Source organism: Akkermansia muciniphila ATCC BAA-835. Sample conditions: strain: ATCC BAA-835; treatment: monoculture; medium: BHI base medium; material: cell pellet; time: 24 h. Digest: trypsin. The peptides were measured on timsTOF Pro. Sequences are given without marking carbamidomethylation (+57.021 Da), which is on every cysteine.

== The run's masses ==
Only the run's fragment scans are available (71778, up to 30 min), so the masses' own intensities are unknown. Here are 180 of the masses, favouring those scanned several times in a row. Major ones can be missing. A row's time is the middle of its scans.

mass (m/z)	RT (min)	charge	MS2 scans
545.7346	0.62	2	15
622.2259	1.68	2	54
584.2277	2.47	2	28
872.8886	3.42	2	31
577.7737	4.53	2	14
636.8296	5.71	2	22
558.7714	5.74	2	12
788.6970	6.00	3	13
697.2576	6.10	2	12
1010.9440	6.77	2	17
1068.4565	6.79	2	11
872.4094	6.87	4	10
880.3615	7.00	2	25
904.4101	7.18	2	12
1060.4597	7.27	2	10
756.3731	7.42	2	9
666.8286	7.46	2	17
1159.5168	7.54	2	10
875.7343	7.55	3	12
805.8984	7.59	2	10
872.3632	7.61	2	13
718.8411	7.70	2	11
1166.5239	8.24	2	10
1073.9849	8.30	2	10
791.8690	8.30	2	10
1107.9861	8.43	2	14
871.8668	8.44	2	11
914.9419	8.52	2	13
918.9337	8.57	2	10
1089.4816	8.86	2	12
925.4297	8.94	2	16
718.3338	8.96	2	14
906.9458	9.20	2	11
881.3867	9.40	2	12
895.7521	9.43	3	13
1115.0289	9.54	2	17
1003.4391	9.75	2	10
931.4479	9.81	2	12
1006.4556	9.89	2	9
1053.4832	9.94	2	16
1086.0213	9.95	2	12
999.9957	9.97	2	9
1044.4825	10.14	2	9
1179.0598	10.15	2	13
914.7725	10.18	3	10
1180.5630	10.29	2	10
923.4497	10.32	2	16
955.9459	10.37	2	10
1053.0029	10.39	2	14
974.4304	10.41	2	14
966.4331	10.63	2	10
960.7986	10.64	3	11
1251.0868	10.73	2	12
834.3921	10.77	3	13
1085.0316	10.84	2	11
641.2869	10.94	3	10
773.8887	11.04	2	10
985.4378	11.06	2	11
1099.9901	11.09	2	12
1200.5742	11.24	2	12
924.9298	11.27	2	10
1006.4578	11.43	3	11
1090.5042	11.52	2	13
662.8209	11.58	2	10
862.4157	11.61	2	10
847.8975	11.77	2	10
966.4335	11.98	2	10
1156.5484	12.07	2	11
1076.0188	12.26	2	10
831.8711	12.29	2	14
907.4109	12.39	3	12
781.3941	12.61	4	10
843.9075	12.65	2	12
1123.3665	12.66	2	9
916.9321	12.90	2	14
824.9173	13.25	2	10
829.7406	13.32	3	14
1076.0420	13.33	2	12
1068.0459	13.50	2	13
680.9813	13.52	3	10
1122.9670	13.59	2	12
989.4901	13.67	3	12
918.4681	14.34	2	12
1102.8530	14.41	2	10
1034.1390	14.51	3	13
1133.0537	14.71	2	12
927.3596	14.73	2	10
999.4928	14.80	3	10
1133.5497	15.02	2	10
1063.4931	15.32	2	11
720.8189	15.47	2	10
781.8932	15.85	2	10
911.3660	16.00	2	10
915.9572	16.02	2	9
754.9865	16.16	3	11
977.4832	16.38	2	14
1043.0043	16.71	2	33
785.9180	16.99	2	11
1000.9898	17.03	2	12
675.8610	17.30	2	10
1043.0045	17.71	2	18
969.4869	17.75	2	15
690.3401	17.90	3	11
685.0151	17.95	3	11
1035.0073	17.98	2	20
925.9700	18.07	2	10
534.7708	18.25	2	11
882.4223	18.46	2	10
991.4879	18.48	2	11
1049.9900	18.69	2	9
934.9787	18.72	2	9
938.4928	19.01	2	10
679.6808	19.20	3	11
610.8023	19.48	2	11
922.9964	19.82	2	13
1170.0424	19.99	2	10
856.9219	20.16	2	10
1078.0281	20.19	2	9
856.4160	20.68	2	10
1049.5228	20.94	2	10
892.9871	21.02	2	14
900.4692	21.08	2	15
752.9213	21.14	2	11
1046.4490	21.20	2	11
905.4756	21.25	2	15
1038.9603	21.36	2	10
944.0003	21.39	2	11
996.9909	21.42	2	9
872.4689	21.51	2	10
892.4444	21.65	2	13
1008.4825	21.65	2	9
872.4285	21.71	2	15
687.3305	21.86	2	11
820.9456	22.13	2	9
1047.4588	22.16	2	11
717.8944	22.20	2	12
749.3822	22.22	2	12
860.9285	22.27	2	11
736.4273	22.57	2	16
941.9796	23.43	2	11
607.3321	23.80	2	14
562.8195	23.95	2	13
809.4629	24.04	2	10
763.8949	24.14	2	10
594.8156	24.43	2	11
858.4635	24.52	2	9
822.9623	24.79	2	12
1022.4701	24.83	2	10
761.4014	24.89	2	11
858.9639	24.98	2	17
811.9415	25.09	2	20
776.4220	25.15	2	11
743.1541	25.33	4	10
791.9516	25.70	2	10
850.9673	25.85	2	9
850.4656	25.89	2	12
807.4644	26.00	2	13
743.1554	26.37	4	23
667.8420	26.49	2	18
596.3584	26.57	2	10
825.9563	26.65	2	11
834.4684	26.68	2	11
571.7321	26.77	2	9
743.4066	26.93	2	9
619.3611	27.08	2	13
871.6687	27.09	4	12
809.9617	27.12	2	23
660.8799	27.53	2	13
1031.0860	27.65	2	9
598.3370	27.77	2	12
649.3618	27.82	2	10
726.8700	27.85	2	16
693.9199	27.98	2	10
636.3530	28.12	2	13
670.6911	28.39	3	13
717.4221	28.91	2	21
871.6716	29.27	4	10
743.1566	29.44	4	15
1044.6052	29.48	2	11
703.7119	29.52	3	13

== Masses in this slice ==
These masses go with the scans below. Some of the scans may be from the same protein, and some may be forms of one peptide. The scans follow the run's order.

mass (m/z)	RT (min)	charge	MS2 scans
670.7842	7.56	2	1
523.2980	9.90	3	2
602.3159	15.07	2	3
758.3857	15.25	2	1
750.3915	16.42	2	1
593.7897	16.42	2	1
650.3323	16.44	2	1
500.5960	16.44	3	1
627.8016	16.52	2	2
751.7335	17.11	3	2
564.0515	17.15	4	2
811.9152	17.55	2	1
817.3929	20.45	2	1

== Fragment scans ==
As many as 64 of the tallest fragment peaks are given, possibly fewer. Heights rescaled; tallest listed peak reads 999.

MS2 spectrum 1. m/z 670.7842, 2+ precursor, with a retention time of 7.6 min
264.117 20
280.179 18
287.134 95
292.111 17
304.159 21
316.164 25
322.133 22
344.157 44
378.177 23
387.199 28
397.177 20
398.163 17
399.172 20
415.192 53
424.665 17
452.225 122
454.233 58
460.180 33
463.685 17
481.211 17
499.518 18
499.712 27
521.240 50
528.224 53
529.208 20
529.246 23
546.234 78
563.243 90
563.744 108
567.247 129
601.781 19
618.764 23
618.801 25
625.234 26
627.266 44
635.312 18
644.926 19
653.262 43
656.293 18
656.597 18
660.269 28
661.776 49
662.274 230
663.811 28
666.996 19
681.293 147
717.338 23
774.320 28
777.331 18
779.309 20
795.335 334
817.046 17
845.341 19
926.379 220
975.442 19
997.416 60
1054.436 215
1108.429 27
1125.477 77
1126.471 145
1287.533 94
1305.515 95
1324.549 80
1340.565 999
Peaks accounted for: 287.134: b3 | 316.164: a4 | 344.157: b4 | 378.177: y3-NH3 | 387.199: a5 | 397.177: b5-H2O | 398.163: b5-NH3 | 415.192: b5 | 452.225: y4 | 463.685: y8 2+ | 528.224: b6-H2O | 529.208: b6-NH3 | 546.234: b6 | 563.243: y11 2+ | 563.744: y11 2+ M+1 | 567.247: y5 | 618.764: y12-NH3 2+ | 627.266: y12 2+ | 660.269: b7 | 661.776: precursor-H2O 2+ | 662.274: precursor-NH3 2+ | 681.293: y6 | 774.320: b8 | 795.335: y7 | 926.379: y8 | 997.416: y9 | 1054.436: y10 | 1108.429: y11-NH3 | 1125.477: y11 | 1340.565: precursor
Call: SQAGAMNNN[+0.9840]GYGR 99%

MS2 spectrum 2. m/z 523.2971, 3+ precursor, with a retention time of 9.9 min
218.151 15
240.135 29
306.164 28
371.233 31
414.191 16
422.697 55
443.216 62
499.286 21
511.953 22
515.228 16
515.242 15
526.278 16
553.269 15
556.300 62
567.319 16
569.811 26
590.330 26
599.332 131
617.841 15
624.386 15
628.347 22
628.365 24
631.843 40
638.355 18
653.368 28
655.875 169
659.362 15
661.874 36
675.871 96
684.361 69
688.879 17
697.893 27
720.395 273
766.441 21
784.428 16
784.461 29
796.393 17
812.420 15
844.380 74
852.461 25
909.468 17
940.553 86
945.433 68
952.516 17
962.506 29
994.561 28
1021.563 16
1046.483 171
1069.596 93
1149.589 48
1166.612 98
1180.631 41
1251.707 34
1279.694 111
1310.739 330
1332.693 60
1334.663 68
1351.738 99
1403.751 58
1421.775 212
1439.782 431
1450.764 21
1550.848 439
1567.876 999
Peaks accounted for: 218.151: y2 | 240.135: b2-H2O | 499.286: b4 | 590.330: y11-H2O 2+ | 599.332: y11 2+ | 628.365: y6 | 631.843: b11-NH3 2+ | 655.875: y12 2+ | 675.871: b12 2+ | 720.395: y13 2+ | 784.461: y7 | 940.553: y9 | 1069.596: y10 | 1149.589: b10-NH3 | 1166.612: b10 | 1180.631: y11-NH3 | 1251.707: a11 | 1279.694: b11 | 1310.739: y12 | 1403.751: b13-H2O | 1421.775: b13 | 1439.782: y13 | 1567.876: precursor
Call: KEIQEGVRPELAAK 99%

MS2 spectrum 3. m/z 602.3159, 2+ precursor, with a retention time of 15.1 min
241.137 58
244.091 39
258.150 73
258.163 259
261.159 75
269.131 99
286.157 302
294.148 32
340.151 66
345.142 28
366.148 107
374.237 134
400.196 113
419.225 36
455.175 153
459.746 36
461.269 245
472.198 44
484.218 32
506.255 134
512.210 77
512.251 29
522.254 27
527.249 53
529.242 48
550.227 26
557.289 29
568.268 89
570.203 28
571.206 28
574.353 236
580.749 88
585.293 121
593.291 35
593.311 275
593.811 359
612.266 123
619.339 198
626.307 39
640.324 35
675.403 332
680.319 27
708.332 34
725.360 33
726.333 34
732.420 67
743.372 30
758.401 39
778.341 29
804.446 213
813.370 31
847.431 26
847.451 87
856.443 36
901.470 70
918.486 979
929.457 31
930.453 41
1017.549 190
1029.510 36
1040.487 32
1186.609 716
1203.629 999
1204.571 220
Peaks accounted for: 244.091: internal NE | 258.163: a2 | 261.159: y2 | 286.157: b2 | 345.142: internal NET | 374.237: y3 | 400.196: b3 | 459.746: y8 2+ | 461.269: y4 | 512.210: b4-NH3 | 529.242: b4 | 574.353: y5 | 593.311: precursor-H2O 2+ | 593.811: precursor-NH3 2+ | 612.266: b5-H2O | 675.403: y6 | 725.360: b6-H2O | 726.333: b6-NH3 | 743.372: b6 | 804.446: y7 | 813.370: b7-NH3 | 901.470: y8-NH3 | 918.486: y8 | 1017.549: y9 | 1040.487: b9-NH3 | 1203.629: precursor
Call: WVNETISINK 90%
Further peaks fit a co-eluting peptide: QNIDLISSANK [z=2] - 419.225: y4 | 506.255: y5 | 619.339: y6 | 732.420: y7 | 847.451: y8

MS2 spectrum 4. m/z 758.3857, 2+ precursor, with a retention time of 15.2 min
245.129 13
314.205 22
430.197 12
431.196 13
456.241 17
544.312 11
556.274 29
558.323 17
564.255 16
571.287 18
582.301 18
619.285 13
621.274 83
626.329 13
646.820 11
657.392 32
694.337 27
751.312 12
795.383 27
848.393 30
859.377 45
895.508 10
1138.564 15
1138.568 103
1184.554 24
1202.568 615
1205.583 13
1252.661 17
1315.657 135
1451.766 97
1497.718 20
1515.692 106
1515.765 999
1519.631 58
Peaks accounted for: 314.205: b3 | 430.197: y9 2+ | 558.323: b5 | 564.255: y6 | 582.301: internal PFVTH | 621.274: y7 | 657.392: b6 | 694.337: y8-CH4SO | 795.383: y9-CH4SO | 859.377: y9 | 895.508: b8 | 1138.568: y12-CH4SO | 1184.554: y12-H2O | 1202.568: y12 | 1315.657: y13 | 1515.765: precursor
Call: TVIPFVTHGGGGM[+15.9949]AR 90%

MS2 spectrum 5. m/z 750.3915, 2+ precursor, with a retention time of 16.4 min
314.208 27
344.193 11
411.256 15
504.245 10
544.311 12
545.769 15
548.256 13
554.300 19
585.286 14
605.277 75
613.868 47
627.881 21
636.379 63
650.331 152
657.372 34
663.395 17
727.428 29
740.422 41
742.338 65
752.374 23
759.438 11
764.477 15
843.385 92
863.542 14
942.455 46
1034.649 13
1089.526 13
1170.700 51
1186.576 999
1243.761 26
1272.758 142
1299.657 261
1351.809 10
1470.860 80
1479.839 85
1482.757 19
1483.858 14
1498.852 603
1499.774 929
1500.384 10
Relative to scan 4, this peptide measures about 15.99 Da lighter. Recurring here: scan 4's b3. Moved by the same mass: scan 4's y6 to 548.256, y7 to 605.277, y9 to 843.385, y12 to 1186.576, y13 to 1299.657.
Peaks accounted for: 314.208: b3 | 344.193: internal PFV | 411.256: b4 | 548.256: y6 | 585.286: y12-NH3 2+ | 605.277: y7 | 650.331: y13 2+ | 740.422: b7-H2O | 742.338: y8 | 843.385: y9 | 942.455: y10 | 1089.526: y11 | 1186.576: y12 | 1299.657: y13 | 1499.774: precursor
Call: TVIPFVTHGGGGMAR 99%

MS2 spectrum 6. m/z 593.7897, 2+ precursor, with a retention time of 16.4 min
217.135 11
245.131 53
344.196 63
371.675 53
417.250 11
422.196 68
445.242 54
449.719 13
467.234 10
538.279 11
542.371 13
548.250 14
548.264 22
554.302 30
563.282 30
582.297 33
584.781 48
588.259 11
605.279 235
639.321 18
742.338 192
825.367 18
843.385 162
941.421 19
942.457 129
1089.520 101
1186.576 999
Relative to scan 5, this peptide measures about 313.20 Da lighter. Shared peaks include scan 5's y6, y7, y8, y9, y10 and y11.
Peaks accounted for: 217.135: a2 | 245.131: b2 | 344.196: b3 | 371.675: y8 2+ | 417.250: a4 | 422.196: y9 2+ | 445.242: b4 | 548.264: y6 | 554.302: a5 | 582.297: b5 | 584.781: precursor-H2O 2+ | 588.259: y7-NH3 | 605.279: y7 | 639.321: b6 | 742.338: y8 | 825.367: y9-H2O | 843.385: y9 | 941.421: b10 | 942.457: y10 | 1089.520: y11 | 1186.576: precursor
Call: PFVTHGGGGMAR 99%

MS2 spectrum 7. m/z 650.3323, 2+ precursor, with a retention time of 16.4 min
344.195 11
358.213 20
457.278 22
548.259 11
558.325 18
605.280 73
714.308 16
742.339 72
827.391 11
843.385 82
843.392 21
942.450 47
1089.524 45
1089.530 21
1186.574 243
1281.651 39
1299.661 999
Compared with scan 6, this peptide measures about 113.09 Da heavier. Shared peaks include that scan's y6, y7, y8, y9, y10 and y11. Shifted by that mass: scan 6's b2 to 358.213 (b3 here), b3 to 457.278 (b4 here), b4 to 558.325 (b5 here).
Peaks accounted for: 344.195: internal PFV | 358.213: b3 | 457.278: b4 | 548.259: y6 | 558.325: b5 | 605.280: y7 | 742.339: y8 | 843.392: y9 | 942.450: y10 | 1089.524: y11 | 1186.574: y12 | 1299.661: precursor
Call: IPFVTHGGGGMAR 99%

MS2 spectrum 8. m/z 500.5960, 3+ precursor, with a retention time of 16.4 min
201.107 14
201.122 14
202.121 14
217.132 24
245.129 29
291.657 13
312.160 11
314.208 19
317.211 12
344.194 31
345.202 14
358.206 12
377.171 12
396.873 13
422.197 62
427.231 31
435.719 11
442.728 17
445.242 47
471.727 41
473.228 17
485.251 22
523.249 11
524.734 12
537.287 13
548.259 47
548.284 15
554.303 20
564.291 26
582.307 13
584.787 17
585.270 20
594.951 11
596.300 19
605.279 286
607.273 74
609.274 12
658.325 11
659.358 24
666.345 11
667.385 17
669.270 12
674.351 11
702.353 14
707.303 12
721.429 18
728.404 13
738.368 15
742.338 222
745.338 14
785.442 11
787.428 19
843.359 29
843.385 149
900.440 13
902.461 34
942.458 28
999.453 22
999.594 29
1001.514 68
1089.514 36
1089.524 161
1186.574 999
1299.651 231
The same neutral mass as scan 5, in a different charge state and at about the same time. Shared peaks include that scan's y6, y7, y8, y9, y10, y11, y12 and y13.
Peaks accounted for: 201.122: b2 | 217.132: internal PF-CO | 245.129: internal PF | 314.208: b3 | 344.194: internal PFV | 422.197: y9 2+ | 445.242: internal PFVT | 471.727: y10 2+ | 485.251: internal FVTH | 548.259: y6 | 584.787: y12-H2O 2+ | 585.270: y12-NH3 2+ | 605.279: y7 | 742.338: y8 | 843.385: y9 | 942.458: y10 | 1089.524: y11 | 1186.574: y12 | 1299.651: y13
Call: TVIPFVTHGGGGMAR 99%

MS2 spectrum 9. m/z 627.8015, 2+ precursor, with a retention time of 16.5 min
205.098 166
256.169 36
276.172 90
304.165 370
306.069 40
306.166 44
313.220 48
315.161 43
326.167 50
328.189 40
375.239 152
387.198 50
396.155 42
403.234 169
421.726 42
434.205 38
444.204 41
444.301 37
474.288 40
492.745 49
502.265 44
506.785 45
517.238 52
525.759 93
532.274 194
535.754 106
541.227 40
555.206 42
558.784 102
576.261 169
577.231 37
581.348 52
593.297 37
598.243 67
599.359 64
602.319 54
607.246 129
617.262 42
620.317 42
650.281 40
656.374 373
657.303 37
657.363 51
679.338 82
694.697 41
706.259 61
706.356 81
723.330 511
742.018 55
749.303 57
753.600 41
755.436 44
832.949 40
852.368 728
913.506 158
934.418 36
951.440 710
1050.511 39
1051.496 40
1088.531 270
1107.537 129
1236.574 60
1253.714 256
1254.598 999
Peaks accounted for: 205.098: b2 | 276.172: a3 | 304.165: b3 | 328.189: internal VVE | 375.239: a4 | 403.234: b4 | 444.204: y4-H2O | 525.759: y9 2+ | 532.274: b5 | 576.261: y5 | 679.338: b6 | 723.330: y6 | 852.368: y7 | 934.418: y8-NH3 | 951.440: y8 | 1050.511: y9 | 1107.537: y10 | 1254.598: precursor
Call: FGVVEFNEEGK 99%

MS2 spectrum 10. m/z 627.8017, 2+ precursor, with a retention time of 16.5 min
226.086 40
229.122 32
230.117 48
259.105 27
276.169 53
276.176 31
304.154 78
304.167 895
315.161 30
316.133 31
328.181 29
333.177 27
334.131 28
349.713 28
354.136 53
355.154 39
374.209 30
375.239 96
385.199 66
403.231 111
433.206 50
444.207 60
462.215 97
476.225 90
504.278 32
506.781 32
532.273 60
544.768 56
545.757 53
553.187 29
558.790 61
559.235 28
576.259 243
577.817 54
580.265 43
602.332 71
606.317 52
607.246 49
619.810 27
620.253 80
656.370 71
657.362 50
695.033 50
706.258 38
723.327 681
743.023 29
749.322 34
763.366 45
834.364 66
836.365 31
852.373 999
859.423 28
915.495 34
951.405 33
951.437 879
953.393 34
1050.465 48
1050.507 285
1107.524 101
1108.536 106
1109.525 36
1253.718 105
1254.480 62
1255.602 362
The same precursor as scan 9 and at about the same time. The peaks in common include scan 9's b4, b5, y5, y6, y7, y8, y9 and y10.
Peaks accounted for: 276.169: a3 | 304.167: b3 | 315.161: y3-H2O | 333.177: y3 | 375.239: a4 | 403.231: b4 | 444.207: y4-H2O | 462.215: y4 | 476.225: y8 2+ | 504.278: a5 | 532.273: b5 | 545.757: y10-NH3 2+ | 559.235: y5-NH3 | 576.259: y5 | 723.327: y6 | 834.364: y7-H2O | 852.373: y7 | 951.437: y8 | 1050.507: y9 | 1107.524: y10 | 1108.536: y10 M+1
Call: FGVVEFNEEGK 99%

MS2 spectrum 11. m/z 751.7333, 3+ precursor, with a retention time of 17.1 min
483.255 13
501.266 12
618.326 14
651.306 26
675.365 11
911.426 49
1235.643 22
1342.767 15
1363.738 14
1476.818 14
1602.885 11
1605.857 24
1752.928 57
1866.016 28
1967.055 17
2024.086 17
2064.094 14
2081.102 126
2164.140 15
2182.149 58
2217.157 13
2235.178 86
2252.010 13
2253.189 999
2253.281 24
Peaks accounted for: 483.255: b6-H2O | 501.266: b6 | 618.326: y10 2+ | 651.306: y5 | 675.365: y17 3+ | 911.426: y7 | 1235.643: y10 | 1342.767: b13 | 1363.738: y11 | 1476.818: y12 | 1602.885: b15 | 1605.857: y13 | 1752.928: y14 | 1866.016: y15 | 1967.055: y16 | 2024.086: y17 | 2064.094: y18-NH3 | 2081.102: y18 | 2164.140: y19-H2O | 2182.149: y19 | 2253.189: precursor
Call: ATGGTLFEIKPVKPYPSEYR 99%

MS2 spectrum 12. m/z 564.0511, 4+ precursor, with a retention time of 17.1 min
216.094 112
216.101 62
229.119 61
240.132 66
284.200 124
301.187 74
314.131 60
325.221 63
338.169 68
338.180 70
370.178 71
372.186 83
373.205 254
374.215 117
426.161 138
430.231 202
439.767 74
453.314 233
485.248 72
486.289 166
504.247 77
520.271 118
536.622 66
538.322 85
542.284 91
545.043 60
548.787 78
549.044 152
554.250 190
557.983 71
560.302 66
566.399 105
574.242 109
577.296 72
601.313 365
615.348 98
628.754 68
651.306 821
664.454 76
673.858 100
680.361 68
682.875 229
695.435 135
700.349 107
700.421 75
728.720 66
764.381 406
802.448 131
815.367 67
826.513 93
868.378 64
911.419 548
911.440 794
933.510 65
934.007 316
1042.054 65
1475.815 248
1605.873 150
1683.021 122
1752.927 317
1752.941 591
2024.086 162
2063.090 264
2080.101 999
The same neutral mass as scan 11, in a different charge state and at about the same time. Recurring here: that scan's y5, y7, y13, y14 and y17.
Peaks accounted for: 325.221: internal KPV | 338.180: y2 | 370.178: b5-H2O | 453.314: internal KPVK | 520.271: y8 2+ | 554.250: y4 | 651.306: y5 | 673.858: y11-NH3 2+ | 911.419: y7 | 933.510: y15 2+ | 1605.873: y13 | 1752.927: y14 | 2024.086: y17 | 2063.090: y18-H2O
Call: ATGGTLFEIKPVKPYPSEYR 90%

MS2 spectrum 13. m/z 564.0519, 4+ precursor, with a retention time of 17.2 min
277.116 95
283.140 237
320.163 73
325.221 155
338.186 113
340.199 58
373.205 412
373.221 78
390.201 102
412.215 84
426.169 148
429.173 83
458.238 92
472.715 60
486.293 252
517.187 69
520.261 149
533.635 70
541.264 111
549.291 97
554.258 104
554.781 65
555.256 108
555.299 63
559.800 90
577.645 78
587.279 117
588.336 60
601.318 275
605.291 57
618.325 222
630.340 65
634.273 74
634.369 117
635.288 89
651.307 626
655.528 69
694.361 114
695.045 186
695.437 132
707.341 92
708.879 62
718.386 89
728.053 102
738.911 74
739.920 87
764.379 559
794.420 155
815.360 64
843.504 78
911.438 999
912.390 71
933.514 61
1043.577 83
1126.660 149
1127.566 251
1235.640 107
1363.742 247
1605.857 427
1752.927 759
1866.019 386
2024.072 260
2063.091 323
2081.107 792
The same neutral mass as scan 11, at another charge and at about the same time. The peaks in common include that scan's y10, y10 2+, y11, y13, y14, y15, y17 and y18.
Peaks accounted for: 277.116: internal FE | 325.221: internal KPV | 338.186: y2 | 390.201: internal LFE | 520.261: y8 2+ | 554.258: y4 | 559.800: precursor-NH3 4+ | 618.325: y10 2+ | 634.273: y5-NH3 | 651.307: y5 | 694.361: y18 3+ | 728.053: y19 3+ | 738.911: y12 2+ | 794.420: y13-H2O 2+ | 911.438: y7 | 933.514: y15 2+ | 1235.640: y10 | 1363.742: y11 | 1605.857: y13 | 1752.927: y14 | 1866.019: y15 | 2024.072: y17 | 2063.091: y18-H2O | 2081.107: y18
Call: ATGGTLFEIKPVKPYPSEYR 99%

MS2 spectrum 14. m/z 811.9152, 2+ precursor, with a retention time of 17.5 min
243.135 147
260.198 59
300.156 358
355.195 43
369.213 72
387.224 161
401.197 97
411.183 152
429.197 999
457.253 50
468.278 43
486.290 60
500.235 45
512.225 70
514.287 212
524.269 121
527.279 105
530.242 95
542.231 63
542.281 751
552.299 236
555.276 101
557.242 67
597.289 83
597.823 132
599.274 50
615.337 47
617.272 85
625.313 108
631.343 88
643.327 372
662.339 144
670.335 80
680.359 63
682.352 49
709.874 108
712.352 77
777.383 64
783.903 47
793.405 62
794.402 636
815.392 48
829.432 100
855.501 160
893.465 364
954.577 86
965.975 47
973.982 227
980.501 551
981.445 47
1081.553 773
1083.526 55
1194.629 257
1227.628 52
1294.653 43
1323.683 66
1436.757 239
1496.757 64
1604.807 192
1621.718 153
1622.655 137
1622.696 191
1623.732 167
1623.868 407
Peaks accounted for: 243.135: internal EL | 260.198: y2 | 300.156: b3 | 411.183: b4-H2O | 429.197: b4 | 514.287: a5 | 524.269: b5-H2O | 542.281: b5 | 552.299: y4 | 597.823: y10 2+ | 615.337: a6 | 625.313: b6-H2O | 643.327: b6 | 662.339: y11 2+ | 680.359: y5 | 709.874: y12-H2O 2+ | 712.352: b7-H2O | 777.383: y6-NH3 | 794.402: y6 | 829.432: b8 | 893.465: y7 | 980.501: y8 | 1081.553: y9 | 1194.629: y10 | 1323.683: y11 | 1436.757: y12
Call: GELEITSVNQEYLK 99%

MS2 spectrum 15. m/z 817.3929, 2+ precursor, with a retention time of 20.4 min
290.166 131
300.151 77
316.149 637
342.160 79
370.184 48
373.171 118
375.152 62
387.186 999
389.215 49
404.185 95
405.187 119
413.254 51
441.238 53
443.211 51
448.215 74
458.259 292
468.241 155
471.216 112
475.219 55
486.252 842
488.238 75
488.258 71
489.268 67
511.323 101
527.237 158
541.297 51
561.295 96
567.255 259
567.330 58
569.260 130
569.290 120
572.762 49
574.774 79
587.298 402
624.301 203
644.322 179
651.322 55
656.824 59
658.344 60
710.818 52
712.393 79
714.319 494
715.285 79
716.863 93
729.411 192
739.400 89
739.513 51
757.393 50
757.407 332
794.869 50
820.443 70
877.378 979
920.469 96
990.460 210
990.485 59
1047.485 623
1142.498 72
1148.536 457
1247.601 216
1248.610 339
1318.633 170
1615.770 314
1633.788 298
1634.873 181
Peaks accounted for: 300.151: internal DIA | 316.149: b3 | 387.186: b4 | 404.185: y3 | 458.259: a5 | 468.241: b5-H2O | 486.252: b5 | 567.255: y4 | 569.290: b6-H2O | 574.774: y9 2+ | 587.298: b6 | 624.301: y10 2+ | 644.322: b7 | 651.322: y11-NH3 2+ | 714.319: y5 | 729.411: a8 | 739.400: b8-H2O | 757.407: b8 | 877.378: y6 | 920.469: b9 | 990.460: y7 | 1047.485: y8 | 1148.536: y9 | 1247.601: y10 | 1318.633: y11 | 1633.788: precursor
Call: SDIAVTGLYFYDNR 99%

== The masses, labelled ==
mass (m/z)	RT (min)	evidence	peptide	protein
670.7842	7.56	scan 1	SQAGAMNNN[+0.9840]GYGR	Glucose-1-phosphate thymidylyltransferase (B2UMA3)
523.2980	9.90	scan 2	KEIQEGVRPELAAK	Flavodoxin-like domain-containing protein (B2UN11)
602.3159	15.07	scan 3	WVNETISINK	Flavodoxin-like domain-containing protein (B2UN11)
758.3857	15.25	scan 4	TVIPFVTHGGGGM[+15.9949]AR	Flavodoxin-like domain-containing protein (B2UN11)
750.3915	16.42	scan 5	TVIPFVTHGGGGMAR	Flavodoxin-like domain-containing protein (B2UN11)
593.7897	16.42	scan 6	PFVTHGGGGMAR	Flavodoxin-like domain-containing protein (B2UN11)
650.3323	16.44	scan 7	IPFVTHGGGGMAR	Flavodoxin-like domain-containing protein (B2UN11)
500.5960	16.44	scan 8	TVIPFVTHGGGGMAR	Flavodoxin-like domain-containing protein (B2UN11)
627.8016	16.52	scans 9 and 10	FGVVEFNEEGK	Glucose-1-phosphate thymidylyltransferase (B2UMA3)
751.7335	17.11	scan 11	ATGGTLFEIKPVKPYPSEYR	Flavodoxin-like domain-containing protein (B2UN11)
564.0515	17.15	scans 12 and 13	ATGGTLFEIKPVKPYPSEYR	Flavodoxin-like domain-containing protein (B2UN11)
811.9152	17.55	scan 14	GELEITSVNQEYLK	Glucose-1-phosphate thymidylyltransferase (B2UMA3)
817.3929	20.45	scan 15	SDIAVTGLYFYDNR	Glucose-1-phosphate thymidylyltransferase (B2UMA3)

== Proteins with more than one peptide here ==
- Scans 1, 9, 10, 14 and 15: 4 peptides of Glucose-1-phosphate thymidylyltransferase (Amuc_0208, B2UMA3). These scans cover residues 143-153, 166-179, 193-206 and 268-280 of its 287 residues.
- Scans 2, 3, 4, 5, 6, 7, 8, 11, 12 and 13: 6 peptides of Flavodoxin-like domain-containing protein (Amuc_1804, B2UN11). These scans cover residues 42-61, 69-82, 120-134 and 169-178 of its 178 residues.